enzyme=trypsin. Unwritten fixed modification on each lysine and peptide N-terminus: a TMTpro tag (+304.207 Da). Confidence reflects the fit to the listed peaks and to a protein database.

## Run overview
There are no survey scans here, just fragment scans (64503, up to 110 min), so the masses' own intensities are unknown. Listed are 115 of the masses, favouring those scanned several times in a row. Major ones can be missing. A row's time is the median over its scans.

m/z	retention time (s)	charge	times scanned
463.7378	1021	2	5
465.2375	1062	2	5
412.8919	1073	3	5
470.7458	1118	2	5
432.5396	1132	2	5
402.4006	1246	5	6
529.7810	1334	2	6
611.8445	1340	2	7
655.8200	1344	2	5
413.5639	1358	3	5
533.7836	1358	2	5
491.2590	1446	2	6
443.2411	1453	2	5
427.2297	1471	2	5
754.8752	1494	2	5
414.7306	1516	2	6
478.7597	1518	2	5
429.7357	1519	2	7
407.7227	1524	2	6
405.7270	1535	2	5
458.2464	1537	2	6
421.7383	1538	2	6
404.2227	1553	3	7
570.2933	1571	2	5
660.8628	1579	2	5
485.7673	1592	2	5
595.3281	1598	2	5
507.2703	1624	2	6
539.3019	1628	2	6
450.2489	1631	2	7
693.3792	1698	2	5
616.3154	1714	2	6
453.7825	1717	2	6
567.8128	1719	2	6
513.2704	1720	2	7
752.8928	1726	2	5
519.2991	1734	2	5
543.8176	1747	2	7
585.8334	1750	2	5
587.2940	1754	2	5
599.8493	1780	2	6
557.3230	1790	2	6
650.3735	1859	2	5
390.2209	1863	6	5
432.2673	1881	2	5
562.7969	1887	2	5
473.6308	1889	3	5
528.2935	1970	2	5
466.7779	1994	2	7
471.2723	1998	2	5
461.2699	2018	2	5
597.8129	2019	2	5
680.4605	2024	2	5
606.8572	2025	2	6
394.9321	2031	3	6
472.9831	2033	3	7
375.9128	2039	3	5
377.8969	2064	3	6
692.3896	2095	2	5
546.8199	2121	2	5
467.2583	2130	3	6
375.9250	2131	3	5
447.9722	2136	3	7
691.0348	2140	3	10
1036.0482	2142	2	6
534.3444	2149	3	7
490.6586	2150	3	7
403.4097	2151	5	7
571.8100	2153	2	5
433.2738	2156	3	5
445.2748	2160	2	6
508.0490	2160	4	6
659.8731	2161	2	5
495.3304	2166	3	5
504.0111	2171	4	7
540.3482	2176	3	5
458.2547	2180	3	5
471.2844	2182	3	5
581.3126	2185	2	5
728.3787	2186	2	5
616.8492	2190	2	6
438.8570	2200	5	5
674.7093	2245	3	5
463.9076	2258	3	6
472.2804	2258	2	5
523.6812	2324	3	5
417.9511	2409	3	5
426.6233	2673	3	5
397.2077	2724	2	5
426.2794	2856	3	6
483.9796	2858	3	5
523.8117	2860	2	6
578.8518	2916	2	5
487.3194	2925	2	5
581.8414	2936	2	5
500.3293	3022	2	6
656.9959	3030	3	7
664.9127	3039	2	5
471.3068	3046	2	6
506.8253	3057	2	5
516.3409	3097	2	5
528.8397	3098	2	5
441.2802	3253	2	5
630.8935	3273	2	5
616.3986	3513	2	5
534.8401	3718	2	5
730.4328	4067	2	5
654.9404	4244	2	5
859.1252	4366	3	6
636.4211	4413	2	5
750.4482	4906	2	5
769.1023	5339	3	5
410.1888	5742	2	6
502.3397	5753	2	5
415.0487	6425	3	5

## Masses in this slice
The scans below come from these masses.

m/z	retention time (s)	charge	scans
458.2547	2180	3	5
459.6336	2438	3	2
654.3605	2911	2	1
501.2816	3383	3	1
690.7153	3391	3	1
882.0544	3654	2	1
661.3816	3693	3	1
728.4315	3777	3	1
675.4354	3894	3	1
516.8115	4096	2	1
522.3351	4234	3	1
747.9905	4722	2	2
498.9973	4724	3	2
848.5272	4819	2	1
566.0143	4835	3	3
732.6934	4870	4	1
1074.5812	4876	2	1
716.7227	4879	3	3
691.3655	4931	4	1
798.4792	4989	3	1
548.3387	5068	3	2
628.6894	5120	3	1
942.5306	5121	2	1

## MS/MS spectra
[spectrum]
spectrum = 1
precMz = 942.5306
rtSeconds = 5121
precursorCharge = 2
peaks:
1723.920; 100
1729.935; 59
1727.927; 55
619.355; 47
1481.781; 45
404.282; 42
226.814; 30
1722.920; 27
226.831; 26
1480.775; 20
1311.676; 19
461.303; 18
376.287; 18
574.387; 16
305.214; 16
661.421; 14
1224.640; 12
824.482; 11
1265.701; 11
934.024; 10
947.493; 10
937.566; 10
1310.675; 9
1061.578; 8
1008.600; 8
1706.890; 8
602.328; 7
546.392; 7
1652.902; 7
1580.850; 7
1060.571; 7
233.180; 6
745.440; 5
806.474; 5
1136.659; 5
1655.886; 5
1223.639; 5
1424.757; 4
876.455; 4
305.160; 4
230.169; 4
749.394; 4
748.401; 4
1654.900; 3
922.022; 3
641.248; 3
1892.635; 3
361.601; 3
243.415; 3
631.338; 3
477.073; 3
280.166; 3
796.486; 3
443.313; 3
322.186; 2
Top hit: VGLSYLAQEPSIFR
Estimated confidence: 99%
Assigned peaks: 305.160 = y2-NH3, 305.214 = cleaved tag, 322.186 = y2, 376.287 = a1, 404.282 = b1, 461.303 = b2, 546.392 = a3, 574.387 = b3, 602.328 = y5-NH3, 619.355 = y5, 661.421 = b4, 748.401 = y6, 796.486 = a5, 806.474 = b5-H2O, 824.482 = b5, 876.455 = y7, 934.024 = precursor-NH3 2+, 937.566 = b6, 947.493 = y8, 1008.600 = b7, 1060.571 = y9, 1061.578 = y9 isotope, 1136.659 = b8, 1223.639 = y10, 1265.701 = b9, 1310.675 = y11, 1480.775 = y13

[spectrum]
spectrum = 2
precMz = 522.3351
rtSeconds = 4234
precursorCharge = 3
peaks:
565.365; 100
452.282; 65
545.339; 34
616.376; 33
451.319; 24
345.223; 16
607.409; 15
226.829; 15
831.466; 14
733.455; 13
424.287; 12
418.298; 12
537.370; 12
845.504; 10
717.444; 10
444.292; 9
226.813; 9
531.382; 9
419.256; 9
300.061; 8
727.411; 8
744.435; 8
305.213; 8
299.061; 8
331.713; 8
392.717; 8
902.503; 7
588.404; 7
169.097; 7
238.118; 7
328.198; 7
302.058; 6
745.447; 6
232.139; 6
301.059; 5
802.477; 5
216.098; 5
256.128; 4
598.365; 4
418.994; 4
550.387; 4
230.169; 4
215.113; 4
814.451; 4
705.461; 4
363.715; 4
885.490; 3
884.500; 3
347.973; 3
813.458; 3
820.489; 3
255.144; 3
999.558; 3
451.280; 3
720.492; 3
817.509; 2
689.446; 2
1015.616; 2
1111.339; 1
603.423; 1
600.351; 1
Top hit: IIGEQLGVK
Estimated confidence: 99%
Assigned peaks: 305.213 = cleaved tag, 418.298 = b1, 451.319 = y1, 531.382 = b2, 550.387 = y2, 588.404 = b3, 607.409 = y3, 689.446 = a4, 717.444 = b4, 720.492 = y4, 817.509 = a5, 845.504 = b5, 1015.616 = b7
Another precursor seems to contribute: FIPASQATVLGR, 3+, precursor 521.98. Ions: 232.139 = y2, 345.223 = y3, 444.292 = y4, 545.339 = y5, 565.365 = b2, 616.376 = y6, 733.455 = b4, 744.435 = y7, 820.489 = b5, 831.466 = y8, 902.503 = y9, 999.558 = y10

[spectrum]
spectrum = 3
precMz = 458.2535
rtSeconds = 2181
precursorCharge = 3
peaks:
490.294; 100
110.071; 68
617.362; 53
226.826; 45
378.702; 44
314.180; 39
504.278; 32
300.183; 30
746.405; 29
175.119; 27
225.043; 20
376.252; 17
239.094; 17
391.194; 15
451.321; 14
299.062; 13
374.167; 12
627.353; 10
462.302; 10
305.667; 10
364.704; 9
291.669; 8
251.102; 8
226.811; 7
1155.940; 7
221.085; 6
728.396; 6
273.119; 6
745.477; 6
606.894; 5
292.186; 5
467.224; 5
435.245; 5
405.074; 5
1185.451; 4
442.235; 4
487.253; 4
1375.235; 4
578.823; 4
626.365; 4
Top hit: ANHEILTDR
Estimated confidence: 99%
Assigned peaks: 110.071 = Imm-H, 175.119 = y1, 273.119 = y2-NH3, 305.667 = b3-NH3 2+, 314.180 = b3 2+, 364.704 = y6-H2O 2+, 374.167 = y3-NH3, 376.252 = b1, 378.702 = b4 2+, 391.194 = y3, 435.245 = b5 2+, 442.235 = y7 2+, 462.302 = a2, 487.253 = y4-NH3, 490.294 = b2, 504.278 = y4, 617.362 = y5, 627.353 = b3, 728.396 = y6-H2O, 746.405 = y6

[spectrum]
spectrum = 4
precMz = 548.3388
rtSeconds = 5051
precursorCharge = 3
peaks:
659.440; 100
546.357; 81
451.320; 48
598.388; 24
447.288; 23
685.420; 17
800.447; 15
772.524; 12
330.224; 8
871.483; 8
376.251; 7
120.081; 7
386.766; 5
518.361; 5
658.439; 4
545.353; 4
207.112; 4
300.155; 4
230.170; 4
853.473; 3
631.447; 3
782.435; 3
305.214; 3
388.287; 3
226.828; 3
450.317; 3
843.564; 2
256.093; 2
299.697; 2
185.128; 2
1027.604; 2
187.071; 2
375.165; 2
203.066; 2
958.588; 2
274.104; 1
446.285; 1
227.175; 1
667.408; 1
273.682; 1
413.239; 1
Top hit: AAVLLADSFK
Estimated confidence: 99%
Assigned peaks: 120.081 = Imm-F, 185.128 = int LA, 187.071 = int AD, 203.066 = int DS, 227.175 = int LL, 256.093 = int ADS-H2O, 274.104 = int ADS, 299.697 = y2 2+, 300.155 = int LAD, 305.214 = cleaved tag, 376.251 = b1, 413.239 = int LLAD, 447.288 = b2, 451.320 = y1, 518.361 = a3, 546.357 = b3, 598.388 = y2, 631.447 = a4, 659.440 = b4, 667.408 = y3-H2O, 685.420 = y3, 772.524 = b5, 782.435 = y4-H2O, 800.447 = y4, 843.564 = b6, 853.473 = y5-H2O, 871.483 = y5, 958.588 = b7, 1027.604 = b8-H2O

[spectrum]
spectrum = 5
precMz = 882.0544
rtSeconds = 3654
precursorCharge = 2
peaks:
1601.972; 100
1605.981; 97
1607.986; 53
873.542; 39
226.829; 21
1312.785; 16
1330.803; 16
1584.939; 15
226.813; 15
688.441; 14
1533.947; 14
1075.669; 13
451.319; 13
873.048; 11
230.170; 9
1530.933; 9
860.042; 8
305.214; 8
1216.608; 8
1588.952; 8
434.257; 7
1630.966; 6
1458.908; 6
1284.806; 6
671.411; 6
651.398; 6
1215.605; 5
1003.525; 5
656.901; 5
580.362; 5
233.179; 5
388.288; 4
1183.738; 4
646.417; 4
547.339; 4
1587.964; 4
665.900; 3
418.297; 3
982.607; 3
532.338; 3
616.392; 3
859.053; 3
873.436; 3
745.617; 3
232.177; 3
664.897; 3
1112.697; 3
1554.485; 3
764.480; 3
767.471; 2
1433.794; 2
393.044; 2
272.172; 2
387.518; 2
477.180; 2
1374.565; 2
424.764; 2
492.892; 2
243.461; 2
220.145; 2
Top hit: LNRPLTLAEK
Estimated confidence: 99%
Assigned peaks: 305.214 = cleaved tag, 418.297 = b1, 451.319 = y1, 532.338 = b2, 580.362 = y2, 616.392 = y8 2+, 651.398 = y3, 656.901 = b9 2+, 664.897 = y9-NH3 2+, 671.411 = b3-NH3, 688.441 = b3, 764.480 = y4, 873.048 = precursor-H2O 2+, 873.542 = precursor-NH3 2+, 982.607 = b6-NH3, 1075.669 = y7, 1112.697 = b7, 1183.738 = b8, 1312.785 = b9

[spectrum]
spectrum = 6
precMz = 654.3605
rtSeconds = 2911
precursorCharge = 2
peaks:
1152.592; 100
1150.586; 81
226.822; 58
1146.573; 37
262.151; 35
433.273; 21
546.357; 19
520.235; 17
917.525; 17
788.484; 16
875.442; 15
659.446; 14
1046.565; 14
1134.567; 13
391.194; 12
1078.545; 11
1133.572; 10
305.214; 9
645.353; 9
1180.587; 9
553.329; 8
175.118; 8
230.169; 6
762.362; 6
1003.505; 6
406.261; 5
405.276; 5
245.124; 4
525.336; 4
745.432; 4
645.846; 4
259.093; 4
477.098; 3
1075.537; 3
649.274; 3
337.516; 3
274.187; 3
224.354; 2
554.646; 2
Top hit: QLLEEESR
Estimated confidence: 99%
Assigned peaks: 175.118 = y1, 245.124 = y2-NH3, 262.151 = y2, 305.214 = cleaved tag, 391.194 = y3, 405.276 = a1, 433.273 = b1, 520.235 = y4, 546.357 = b2, 645.353 = precursor-H2O 2+, 645.846 = precursor-NH3 2+, 649.274 = y5, 659.446 = b3, 762.362 = y6, 788.484 = b4, 875.442 = y7, 917.525 = b5, 1046.565 = b6

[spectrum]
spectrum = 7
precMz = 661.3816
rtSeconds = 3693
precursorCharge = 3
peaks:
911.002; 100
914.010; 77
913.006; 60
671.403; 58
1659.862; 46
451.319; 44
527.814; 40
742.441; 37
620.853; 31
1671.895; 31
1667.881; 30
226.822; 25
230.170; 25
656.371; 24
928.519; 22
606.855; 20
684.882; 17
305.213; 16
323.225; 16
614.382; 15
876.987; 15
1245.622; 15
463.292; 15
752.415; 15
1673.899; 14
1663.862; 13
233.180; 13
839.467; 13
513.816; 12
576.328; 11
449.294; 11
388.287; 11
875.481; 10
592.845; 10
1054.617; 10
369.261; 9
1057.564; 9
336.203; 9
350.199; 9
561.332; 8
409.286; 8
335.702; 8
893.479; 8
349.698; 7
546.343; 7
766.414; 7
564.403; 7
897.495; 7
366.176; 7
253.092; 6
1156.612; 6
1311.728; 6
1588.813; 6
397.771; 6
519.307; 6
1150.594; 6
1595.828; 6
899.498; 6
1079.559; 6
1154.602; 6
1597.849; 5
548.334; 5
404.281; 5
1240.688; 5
Top hit: KGMEWAGYK
Estimated confidence: 99%
Assigned peaks: 305.213 = cleaved tag, 336.203 = y3 2+, 369.261 = b1 2+, 397.771 = b2 2+, 451.319 = y1, 463.292 = b3 2+, 527.814 = b4 2+, 614.382 = y2, 620.853 = b5 2+, 656.371 = b6 2+, 671.403 = y3, 684.882 = b7 2+, 742.441 = y4, 766.414 = b8 2+, 928.519 = y5, 1054.617 = b4, 1057.564 = y6, 1240.688 = b5, 1245.622 = y8, 1311.728 = b6

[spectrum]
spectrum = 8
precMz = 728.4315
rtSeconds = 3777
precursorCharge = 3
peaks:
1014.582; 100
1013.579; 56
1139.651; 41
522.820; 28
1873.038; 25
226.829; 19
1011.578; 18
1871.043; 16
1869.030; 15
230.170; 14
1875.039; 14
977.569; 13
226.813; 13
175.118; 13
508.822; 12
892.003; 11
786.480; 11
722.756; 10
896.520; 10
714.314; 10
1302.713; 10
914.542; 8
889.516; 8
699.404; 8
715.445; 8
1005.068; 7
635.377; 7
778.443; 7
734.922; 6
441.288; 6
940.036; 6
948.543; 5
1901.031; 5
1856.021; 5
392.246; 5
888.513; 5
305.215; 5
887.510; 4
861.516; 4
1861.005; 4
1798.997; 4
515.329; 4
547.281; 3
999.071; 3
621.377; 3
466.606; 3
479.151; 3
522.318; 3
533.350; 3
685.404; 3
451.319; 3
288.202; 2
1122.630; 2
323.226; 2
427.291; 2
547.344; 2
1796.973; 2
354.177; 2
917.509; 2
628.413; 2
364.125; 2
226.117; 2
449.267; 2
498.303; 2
Top hit: SGKYPQQASLNLLR
Estimated confidence: 99%
Assigned peaks: 175.118 = y1, 288.202 = y2, 305.215 = cleaved tag, 354.177 = int PQQ, 392.246 = b1, 441.288 = b3 2+, 449.267 = b2, 498.303 = y4-NH3, 515.329 = y4, 522.820 = b4 2+, 628.413 = y5, 635.377 = b6 2+, 699.404 = b7 2+, 715.445 = y6, 722.756 = precursor-NH3 3+, 734.922 = b8 2+, 778.443 = b9 2+, 786.480 = y7, 887.510 = y13-H2O 2+, 892.003 = b11 2+, 896.520 = y13 2+, 914.542 = y8, 940.036 = b12-NH3 2+, 948.543 = b12 2+, 1122.630 = y10-NH3, 1139.651 = y10, 1302.713 = y11

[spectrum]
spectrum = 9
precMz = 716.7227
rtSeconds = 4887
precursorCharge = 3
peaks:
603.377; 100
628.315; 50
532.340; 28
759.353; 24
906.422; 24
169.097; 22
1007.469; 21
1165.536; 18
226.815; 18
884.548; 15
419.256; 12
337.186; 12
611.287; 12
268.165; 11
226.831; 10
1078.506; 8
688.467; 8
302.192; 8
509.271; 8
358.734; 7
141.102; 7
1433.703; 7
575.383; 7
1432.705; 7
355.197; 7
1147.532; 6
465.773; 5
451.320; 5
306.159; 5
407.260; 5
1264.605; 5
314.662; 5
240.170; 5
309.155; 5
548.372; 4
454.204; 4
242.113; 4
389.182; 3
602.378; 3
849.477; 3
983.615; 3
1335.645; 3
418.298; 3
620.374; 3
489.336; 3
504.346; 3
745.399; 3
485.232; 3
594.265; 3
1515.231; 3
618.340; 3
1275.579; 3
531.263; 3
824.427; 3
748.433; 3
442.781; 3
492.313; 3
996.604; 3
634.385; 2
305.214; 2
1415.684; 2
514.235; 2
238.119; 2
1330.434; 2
Top hit: NLAIPAVSATFMPNNQR
Estimated confidence: 99%
Assigned peaks: 141.102 = int PA-CO, 169.097 = int PA, 268.165 = int PAV, 305.214 = cleaved tag, 314.662 = y5 2+, 355.197 = int PAVS, 419.256 = b1, 454.204 = int PNNQ, 504.346 = a2, 514.235 = y4-NH3, 531.263 = y4, 532.340 = b2, 575.383 = a3, 603.377 = b3, 611.287 = y5-NH3, 628.315 = y5, 759.353 = y6, 884.548 = b6, 906.422 = y7, 983.615 = b7, 1007.469 = y8, 1078.506 = y9, 1147.532 = y10-H2O, 1165.536 = y10, 1264.605 = y11, 1335.645 = y12, 1432.705 = y13, 1433.703 = y13 isotope

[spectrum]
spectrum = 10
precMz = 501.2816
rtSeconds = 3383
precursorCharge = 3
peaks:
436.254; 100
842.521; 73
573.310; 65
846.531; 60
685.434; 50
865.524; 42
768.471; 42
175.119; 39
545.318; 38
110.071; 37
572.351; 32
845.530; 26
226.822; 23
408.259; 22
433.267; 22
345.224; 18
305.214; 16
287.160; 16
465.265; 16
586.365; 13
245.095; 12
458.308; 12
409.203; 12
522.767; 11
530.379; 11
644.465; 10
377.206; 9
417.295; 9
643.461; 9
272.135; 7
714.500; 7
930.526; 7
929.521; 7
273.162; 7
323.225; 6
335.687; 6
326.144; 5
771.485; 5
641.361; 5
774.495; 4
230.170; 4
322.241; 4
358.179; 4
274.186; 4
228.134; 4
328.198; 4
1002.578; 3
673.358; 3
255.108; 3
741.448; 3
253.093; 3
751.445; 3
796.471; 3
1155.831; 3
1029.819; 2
Top hit: MHPM[Oxidation]LNIAVR
Estimated confidence: 99%
Assigned peaks: 110.071 = Imm-H, 175.119 = y1, 228.134 = int LN, 245.095 = int PM[Oxidation], 274.186 = y2, 287.160 = b2 2+, 305.214 = cleaved tag, 328.198 = y3-NH3, 335.687 = b3 2+, 345.224 = y3, 358.179 = int PM[Oxidation]L, 408.259 = a1, 409.203 = b4 2+, 433.267 = y8-CH4SO 2+, 436.254 = b1, 458.308 = y4, 465.265 = y8 2+, 522.767 = b6 2+, 545.318 = a2, 572.351 = y5, 573.310 = b2, 685.434 = y6, 768.471 = y7-CH4SO, 865.524 = y8-CH4SO, 929.521 = y8, 930.526 = y8 isotope, 1002.578 = y9-CH4SO

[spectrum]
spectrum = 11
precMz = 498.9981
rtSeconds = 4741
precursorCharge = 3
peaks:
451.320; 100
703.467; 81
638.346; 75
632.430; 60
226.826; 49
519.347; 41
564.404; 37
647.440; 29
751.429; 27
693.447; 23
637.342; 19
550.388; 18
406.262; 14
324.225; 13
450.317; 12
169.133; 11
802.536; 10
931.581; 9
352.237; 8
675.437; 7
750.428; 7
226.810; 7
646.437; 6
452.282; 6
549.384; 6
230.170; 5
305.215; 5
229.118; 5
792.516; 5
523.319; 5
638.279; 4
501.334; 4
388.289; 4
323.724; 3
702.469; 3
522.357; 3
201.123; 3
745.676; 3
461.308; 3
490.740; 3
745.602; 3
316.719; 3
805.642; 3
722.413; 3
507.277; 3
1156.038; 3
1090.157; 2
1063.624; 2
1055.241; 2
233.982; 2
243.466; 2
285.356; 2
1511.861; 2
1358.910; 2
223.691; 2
Top hit: TLLAVEIK
Estimated confidence: 99%
Assigned peaks: 201.123 = int VE-CO, 229.118 = int VE, 305.215 = cleaved tag, 406.262 = b1, 451.320 = y1, 501.334 = b2-H2O, 519.347 = b2, 564.404 = y2, 632.430 = b3, 675.437 = y3-H2O, 693.447 = y3, 703.467 = b4, 792.516 = y4, 802.536 = b5, 931.581 = b6

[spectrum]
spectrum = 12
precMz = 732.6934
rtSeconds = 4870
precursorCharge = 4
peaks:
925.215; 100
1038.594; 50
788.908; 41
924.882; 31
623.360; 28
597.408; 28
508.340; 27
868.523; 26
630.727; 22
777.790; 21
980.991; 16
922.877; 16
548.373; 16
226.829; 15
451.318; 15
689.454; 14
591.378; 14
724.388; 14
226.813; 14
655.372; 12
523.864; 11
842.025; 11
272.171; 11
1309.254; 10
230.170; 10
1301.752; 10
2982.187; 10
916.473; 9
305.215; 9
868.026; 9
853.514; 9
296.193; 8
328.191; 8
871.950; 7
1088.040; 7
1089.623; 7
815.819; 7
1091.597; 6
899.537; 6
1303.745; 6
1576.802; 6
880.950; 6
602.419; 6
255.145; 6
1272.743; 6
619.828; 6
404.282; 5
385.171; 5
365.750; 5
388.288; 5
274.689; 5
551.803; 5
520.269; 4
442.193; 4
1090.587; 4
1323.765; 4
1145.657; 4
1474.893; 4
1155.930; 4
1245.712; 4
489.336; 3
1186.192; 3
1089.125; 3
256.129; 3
Top hit: VLGRVTAEDVLKPGTADILVPR
Estimated confidence: 90%
Assigned peaks: 255.145 = y2-NH3, 256.129 = int PGT, 272.171 = y2, 305.215 = cleaved tag, 365.750 = b4 2+, 404.282 = b1, 442.193 = int PGTAD, 597.408 = y5, 623.360 = b9 2+, 630.727 = b12 3+, 777.790 = b17 3+, 842.025 = y13 2+, 899.537 = y14 2+, 1038.594 = y10, 1245.712 = b9

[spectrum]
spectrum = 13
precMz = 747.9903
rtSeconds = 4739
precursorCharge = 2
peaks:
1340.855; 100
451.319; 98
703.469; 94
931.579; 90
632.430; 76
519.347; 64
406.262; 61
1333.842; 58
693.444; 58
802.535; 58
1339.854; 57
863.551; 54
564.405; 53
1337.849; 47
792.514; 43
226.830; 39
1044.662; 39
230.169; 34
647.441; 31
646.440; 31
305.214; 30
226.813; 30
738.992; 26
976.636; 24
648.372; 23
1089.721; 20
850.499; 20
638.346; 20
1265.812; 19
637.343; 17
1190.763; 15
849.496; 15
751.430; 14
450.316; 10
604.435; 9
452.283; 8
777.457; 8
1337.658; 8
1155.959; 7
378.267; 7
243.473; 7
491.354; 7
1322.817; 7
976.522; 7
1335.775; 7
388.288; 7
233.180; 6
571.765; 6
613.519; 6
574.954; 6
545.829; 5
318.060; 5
Same neutral mass as scan 11, at another charge and at about the same time. Recurring here: scan 11's b3, b4, b5, b6, y1, y2, y3 and y4.
Top hit: TLLAVEIK
Estimated confidence: 99%
Assigned peaks: 305.214 = cleaved tag, 378.267 = a1, 406.262 = b1, 451.319 = y1, 491.354 = a2, 519.347 = b2, 564.405 = y2, 604.435 = a3, 632.430 = b3, 693.444 = y3, 703.469 = b4, 738.992 = precursor-H2O 2+, 792.514 = y4, 802.535 = b5, 863.551 = y5, 931.579 = b6, 976.636 = y6, 1044.662 = b7, 1089.721 = y7
Another precursor seems to contribute: FADIVPVK, 2+, precursor 748.97. Ions: 638.346 = b3, 647.441 = y3, 751.430 = b4, 850.499 = b5

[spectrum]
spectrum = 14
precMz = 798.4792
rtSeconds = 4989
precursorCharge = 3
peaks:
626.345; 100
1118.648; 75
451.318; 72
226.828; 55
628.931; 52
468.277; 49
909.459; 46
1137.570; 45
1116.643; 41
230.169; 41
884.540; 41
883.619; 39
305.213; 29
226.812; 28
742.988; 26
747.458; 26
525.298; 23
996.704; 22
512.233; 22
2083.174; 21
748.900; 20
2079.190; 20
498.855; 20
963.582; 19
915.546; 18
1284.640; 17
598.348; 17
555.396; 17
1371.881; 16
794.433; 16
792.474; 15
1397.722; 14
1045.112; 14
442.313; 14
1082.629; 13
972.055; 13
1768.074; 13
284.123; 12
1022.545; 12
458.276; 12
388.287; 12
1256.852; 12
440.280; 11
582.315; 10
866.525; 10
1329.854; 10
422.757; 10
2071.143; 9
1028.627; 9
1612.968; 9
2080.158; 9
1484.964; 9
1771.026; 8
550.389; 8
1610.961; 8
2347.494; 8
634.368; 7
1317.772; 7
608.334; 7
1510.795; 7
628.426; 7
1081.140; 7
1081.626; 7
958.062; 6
Top hit: YGTPADIDFLIKK
Estimated confidence: 99%
Assigned peaks: 284.123 = int PAD, 305.213 = cleaved tag, 440.280 = a1, 442.313 = y2 2+, 451.318 = y1, 468.277 = b1, 498.855 = y3 2+, 512.233 = int PADID, 525.298 = b2, 555.396 = y4 2+, 598.348 = a3, 608.334 = b3-H2O, 626.345 = b3, 628.931 = y5 2+, 742.988 = y7 2+, 792.474 = precursor-H2O 3+, 794.433 = b5, 883.619 = y2, 884.540 = y10 2+, 909.459 = b6, 963.582 = y12 2+, 972.055 = b12 2+, 996.704 = y3, 1022.545 = b7, 1137.570 = b8, 1256.852 = y5, 1284.640 = b9, 1371.881 = y6, 1397.722 = b10, 1484.964 = y7, 1510.795 = b11, 1768.074 = y10

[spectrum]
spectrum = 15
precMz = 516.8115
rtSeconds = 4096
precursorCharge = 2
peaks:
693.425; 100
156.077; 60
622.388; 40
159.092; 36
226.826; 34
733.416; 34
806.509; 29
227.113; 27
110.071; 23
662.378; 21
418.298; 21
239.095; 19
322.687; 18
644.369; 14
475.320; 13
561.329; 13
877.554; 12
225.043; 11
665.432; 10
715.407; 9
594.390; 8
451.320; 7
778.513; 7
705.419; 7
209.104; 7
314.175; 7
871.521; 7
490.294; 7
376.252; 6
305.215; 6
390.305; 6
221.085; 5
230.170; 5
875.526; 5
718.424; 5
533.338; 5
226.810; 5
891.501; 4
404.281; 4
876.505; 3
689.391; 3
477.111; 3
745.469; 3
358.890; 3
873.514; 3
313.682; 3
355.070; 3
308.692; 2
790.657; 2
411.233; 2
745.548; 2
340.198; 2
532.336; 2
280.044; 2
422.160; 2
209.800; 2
Top hit: LGFAIAH
Estimated confidence: 99%
Assigned peaks: 110.071 = Imm-H, 156.077 = y1, 209.104 = y2-H2O, 227.113 = y2, 305.215 = cleaved tag, 340.198 = y3, 390.305 = a1, 411.233 = y4, 418.298 = b1, 475.320 = b2, 594.390 = a3, 622.388 = b3, 665.432 = a4, 693.425 = b4, 778.513 = a5, 806.509 = b5, 877.554 = b6

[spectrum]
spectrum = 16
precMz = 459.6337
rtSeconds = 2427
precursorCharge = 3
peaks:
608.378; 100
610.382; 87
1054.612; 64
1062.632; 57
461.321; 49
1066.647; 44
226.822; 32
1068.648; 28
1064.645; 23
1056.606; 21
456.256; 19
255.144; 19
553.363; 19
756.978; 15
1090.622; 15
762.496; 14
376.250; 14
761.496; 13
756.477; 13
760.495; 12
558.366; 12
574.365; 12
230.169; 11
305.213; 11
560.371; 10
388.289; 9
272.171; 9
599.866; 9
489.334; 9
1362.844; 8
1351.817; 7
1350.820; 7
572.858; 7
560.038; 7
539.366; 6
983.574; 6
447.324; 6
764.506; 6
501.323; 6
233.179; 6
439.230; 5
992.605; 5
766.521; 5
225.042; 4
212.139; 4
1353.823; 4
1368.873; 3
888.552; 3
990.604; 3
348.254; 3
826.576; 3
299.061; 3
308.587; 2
Top hit: ALKPSPR
Estimated confidence: 98%
Assigned peaks: 255.144 = y2-NH3, 272.171 = y2, 305.213 = cleaved tag, 348.254 = a1, 376.250 = b1, 439.230 = y4-NH3, 456.256 = y4, 461.321 = b3 2+, 489.334 = b2, 501.323 = y6 2+, 553.363 = b5 2+, 888.552 = y5

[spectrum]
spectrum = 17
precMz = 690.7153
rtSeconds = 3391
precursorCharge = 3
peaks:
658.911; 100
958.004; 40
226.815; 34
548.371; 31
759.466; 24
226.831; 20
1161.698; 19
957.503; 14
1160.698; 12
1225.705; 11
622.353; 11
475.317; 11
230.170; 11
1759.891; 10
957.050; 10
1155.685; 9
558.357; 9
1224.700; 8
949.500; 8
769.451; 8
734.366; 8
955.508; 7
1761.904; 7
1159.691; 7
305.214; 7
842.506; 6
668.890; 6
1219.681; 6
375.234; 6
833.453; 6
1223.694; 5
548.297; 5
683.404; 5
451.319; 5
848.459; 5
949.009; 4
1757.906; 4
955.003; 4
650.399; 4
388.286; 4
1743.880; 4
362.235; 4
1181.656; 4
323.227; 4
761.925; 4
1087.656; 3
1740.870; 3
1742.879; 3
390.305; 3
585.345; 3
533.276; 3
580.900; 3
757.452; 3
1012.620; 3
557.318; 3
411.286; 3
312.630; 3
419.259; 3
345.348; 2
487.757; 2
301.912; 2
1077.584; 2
Top hit: NEADEKLSAELSR
Estimated confidence: 90%
Assigned peaks: 305.214 = cleaved tag, 375.234 = y3, 419.259 = b1, 548.297 = b2, 668.890 = y9 2+, 734.366 = b4, 761.925 = y11 2+, 848.459 = b10 2+

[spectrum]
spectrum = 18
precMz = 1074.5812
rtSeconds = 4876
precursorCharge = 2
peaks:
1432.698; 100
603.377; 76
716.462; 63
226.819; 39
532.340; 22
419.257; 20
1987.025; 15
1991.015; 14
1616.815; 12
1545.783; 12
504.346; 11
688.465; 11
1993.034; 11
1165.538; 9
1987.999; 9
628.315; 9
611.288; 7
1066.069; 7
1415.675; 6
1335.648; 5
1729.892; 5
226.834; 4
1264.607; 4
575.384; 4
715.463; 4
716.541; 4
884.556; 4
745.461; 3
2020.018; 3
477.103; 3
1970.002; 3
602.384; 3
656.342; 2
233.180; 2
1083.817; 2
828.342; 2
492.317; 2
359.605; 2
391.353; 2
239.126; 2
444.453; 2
The same neutral mass as scan 9, in a different charge state and at about the same time. Shared peaks include scan 9's b2, b3, b6, y5, y10, y11, y12 and y13.
Top hit: NLAIPAVSATFMPNNQR
Estimated confidence: 99%
Assigned peaks: 419.257 = b1, 504.346 = a2, 532.340 = b2, 575.384 = a3, 603.377 = b3, 611.288 = y5-NH3, 628.315 = y5, 688.465 = a4, 716.462 = b4, 884.556 = b6, 1066.069 = precursor-NH3 2+, 1165.538 = y10, 1264.607 = y11, 1335.648 = y12, 1415.675 = y13-NH3, 1432.698 = y13, 1545.783 = y14, 1616.815 = y15, 1729.892 = y16

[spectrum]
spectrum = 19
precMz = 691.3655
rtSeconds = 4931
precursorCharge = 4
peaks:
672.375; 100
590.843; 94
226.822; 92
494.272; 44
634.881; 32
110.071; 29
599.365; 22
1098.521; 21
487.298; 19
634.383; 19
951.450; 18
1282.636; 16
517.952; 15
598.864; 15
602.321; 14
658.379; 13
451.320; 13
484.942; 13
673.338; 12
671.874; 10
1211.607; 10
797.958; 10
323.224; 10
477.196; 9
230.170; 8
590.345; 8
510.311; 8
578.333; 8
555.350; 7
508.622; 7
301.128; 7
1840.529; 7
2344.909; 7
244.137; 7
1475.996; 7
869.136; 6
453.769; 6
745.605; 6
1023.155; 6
Top hit: none found

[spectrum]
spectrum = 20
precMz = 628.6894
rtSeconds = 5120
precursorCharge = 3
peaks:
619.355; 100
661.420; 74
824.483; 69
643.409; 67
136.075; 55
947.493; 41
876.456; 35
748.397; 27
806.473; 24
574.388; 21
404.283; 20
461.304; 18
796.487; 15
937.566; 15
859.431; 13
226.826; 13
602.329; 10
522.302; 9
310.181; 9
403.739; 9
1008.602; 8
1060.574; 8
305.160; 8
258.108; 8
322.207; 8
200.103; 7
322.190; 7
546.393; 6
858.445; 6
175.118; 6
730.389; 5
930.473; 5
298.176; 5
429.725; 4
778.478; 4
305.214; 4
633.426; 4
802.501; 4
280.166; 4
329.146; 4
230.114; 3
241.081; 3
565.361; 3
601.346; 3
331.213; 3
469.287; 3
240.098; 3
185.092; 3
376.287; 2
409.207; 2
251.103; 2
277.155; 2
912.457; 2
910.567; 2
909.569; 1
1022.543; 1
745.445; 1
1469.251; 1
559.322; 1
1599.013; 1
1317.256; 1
Same neutral mass as scan 1, in a different charge state and at about the same time. Shared peaks include that scan's b6, b7, y2, y5, y6, y7, y8 and y9.
Top hit: VGLSYLAQEPSIFR
Estimated confidence: 99%
Assigned peaks: 136.075 = Imm-Y, 175.118 = y1, 185.092 = int PS, 200.103 = int AQ, 230.114 = int QE-CO, 240.098 = int QE-H2O, 251.103 = int SY, 258.108 = int QE, 277.155 = int YL, 280.166 = int PSI-H2O, 298.176 = int PSI, 305.160 = y2-NH3, 305.214 = cleaved tag, 310.181 = y5 2+, 322.190 = y2, 329.146 = int AQE, 376.287 = a1, 404.283 = b1, 429.725 = y7-H2O 2+, 461.304 = b2, 522.302 = y4, 546.393 = a3, 574.388 = b3, 601.346 = y5-H2O, 602.329 = y5-NH3, 619.355 = y5, 633.426 = a4, 643.409 = b4-H2O, 661.420 = b4, 730.389 = y6-H2O, 748.397 = y6, 796.487 = a5, 806.473 = b5-H2O, 824.483 = b5, 858.445 = y7-H2O, 859.431 = y7-NH3, 876.456 = y7, 909.569 = a6, 910.567 = a6 isotope, 930.473 = y8-NH3, 937.566 = b6, 947.493 = y8, 1008.602 = b7, 1060.574 = y9

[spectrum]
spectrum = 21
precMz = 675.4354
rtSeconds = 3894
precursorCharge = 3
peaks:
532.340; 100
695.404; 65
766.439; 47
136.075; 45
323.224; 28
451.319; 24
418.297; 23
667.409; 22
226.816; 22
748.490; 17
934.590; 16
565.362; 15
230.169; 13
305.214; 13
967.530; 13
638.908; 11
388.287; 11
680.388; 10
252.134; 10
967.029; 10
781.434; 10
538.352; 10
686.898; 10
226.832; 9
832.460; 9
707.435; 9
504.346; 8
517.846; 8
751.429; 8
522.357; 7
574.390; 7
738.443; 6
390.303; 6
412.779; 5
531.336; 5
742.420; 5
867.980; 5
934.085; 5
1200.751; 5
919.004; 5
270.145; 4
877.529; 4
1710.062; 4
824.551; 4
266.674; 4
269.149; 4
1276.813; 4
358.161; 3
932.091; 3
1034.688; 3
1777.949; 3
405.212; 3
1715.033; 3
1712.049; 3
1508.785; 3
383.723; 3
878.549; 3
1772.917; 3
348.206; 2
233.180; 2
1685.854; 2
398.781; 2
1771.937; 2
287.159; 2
Top hit: SKPIIEPLSK
Estimated confidence: 80%
Also possible: something else (confidence 20%)
Assigned peaks: 305.214 = cleaved tag, 412.779 = b2 2+, 451.319 = y1, 517.846 = b4 2+, 538.352 = y2, 574.390 = b5 2+, 638.908 = b6 2+, 748.490 = y4, 824.551 = b2, 877.529 = y5, 1034.688 = b4, 1200.751 = y8, 1276.813 = b6

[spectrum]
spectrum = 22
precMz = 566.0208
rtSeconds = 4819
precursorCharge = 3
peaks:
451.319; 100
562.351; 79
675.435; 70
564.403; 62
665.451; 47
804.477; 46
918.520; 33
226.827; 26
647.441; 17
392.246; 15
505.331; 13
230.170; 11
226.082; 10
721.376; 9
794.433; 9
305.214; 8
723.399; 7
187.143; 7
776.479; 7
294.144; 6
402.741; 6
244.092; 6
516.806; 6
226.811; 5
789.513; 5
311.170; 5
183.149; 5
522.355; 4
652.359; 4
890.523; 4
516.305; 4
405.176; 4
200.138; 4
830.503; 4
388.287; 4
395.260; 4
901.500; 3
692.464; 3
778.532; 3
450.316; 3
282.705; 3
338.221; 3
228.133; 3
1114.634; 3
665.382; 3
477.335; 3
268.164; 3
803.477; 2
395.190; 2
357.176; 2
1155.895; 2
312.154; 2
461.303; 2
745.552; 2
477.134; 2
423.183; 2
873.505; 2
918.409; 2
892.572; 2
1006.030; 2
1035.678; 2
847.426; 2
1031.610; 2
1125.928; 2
Top hit: SLGLENLTLK
Estimated confidence: 99%
Assigned peaks: 200.138 = int NL-CO, 226.082 = int EN-H2O, 228.133 = int NL, 244.092 = int EN, 282.705 = y2 2+, 305.214 = cleaved tag, 357.176 = int LEN, 392.246 = b1, 451.319 = y1, 477.335 = a2, 505.331 = b2, 562.351 = b3, 564.403 = y2, 647.441 = y3-H2O, 665.451 = y3, 675.435 = b4, 776.479 = a5, 778.532 = y4, 804.477 = b5, 890.523 = a6, 892.572 = y5, 901.500 = b6-NH3, 918.520 = b6, 1031.610 = b7, 1114.634 = b8-H2O
Another precursor seems to contribute: EAFAAIPGLAK, 3+, precursor 566.01. Ions: 522.355 = y2, 652.359 = b3, 692.464 = y4, 723.399 = b4, 789.513 = y5, 794.433 = b5

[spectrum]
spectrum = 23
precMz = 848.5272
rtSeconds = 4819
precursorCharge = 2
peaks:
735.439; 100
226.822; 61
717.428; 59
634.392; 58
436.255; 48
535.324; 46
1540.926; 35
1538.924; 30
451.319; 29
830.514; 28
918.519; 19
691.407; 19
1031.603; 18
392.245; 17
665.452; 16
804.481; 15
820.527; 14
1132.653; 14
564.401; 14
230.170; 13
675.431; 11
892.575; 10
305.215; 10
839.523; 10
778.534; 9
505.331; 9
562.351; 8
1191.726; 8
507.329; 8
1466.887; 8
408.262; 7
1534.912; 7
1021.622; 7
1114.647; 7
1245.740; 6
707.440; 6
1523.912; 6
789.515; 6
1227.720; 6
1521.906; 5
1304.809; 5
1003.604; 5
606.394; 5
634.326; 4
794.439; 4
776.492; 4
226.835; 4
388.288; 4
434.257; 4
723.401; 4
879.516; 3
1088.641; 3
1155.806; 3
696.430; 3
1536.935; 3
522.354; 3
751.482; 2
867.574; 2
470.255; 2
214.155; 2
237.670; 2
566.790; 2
Same neutral mass as scan 22, in a different charge state and at about the same time. Recurring here: scan 22's b5, b6, b7, y1, y2, y3, y4 and y5.
Top hit: SLGLENLTLK
Estimated confidence: 99%
Assigned peaks: 305.215 = cleaved tag, 392.245 = b1, 451.319 = y1, 505.331 = b2, 562.351 = b3, 564.401 = y2, 665.452 = y3, 675.431 = b4, 778.534 = y4, 804.481 = b5, 839.523 = precursor-H2O 2+, 892.575 = y5, 918.519 = b6, 1003.604 = y6-H2O, 1021.622 = y6, 1031.603 = b7, 1114.647 = b8-H2O, 1132.653 = b8, 1191.726 = y8, 1227.720 = b9-H2O, 1245.740 = b9, 1304.809 = y9

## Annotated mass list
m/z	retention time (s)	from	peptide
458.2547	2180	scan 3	ANHEILTDR
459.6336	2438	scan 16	ALKPSPR
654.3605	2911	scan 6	QLLEEESR
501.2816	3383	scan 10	MHPM[Oxidation]LNIAVR
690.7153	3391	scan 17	NEADEKLSAELSR
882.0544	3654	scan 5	LNRPLTLAEK
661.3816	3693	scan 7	KGMEWAGYK
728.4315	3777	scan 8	SGKYPQQASLNLLR
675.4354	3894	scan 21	SKPIIEPLSK (uncertain)
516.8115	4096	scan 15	LGFAIAH
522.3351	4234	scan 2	IIGEQLGVK
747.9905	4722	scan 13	TLLAVEIK
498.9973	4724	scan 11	TLLAVEIK
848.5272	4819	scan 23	SLGLENLTLK
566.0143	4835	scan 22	SLGLENLTLK
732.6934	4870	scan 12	VLGRVTAEDVLKPGTADILVPR
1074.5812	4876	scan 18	NLAIPAVSATFMPNNQR
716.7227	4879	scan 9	NLAIPAVSATFMPNNQR
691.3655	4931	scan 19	unknown
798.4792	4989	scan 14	YGTPADIDFLIKK
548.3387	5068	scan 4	AAVLLADSFK
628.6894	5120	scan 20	VGLSYLAQEPSIFR
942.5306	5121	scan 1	VGLSYLAQEPSIFR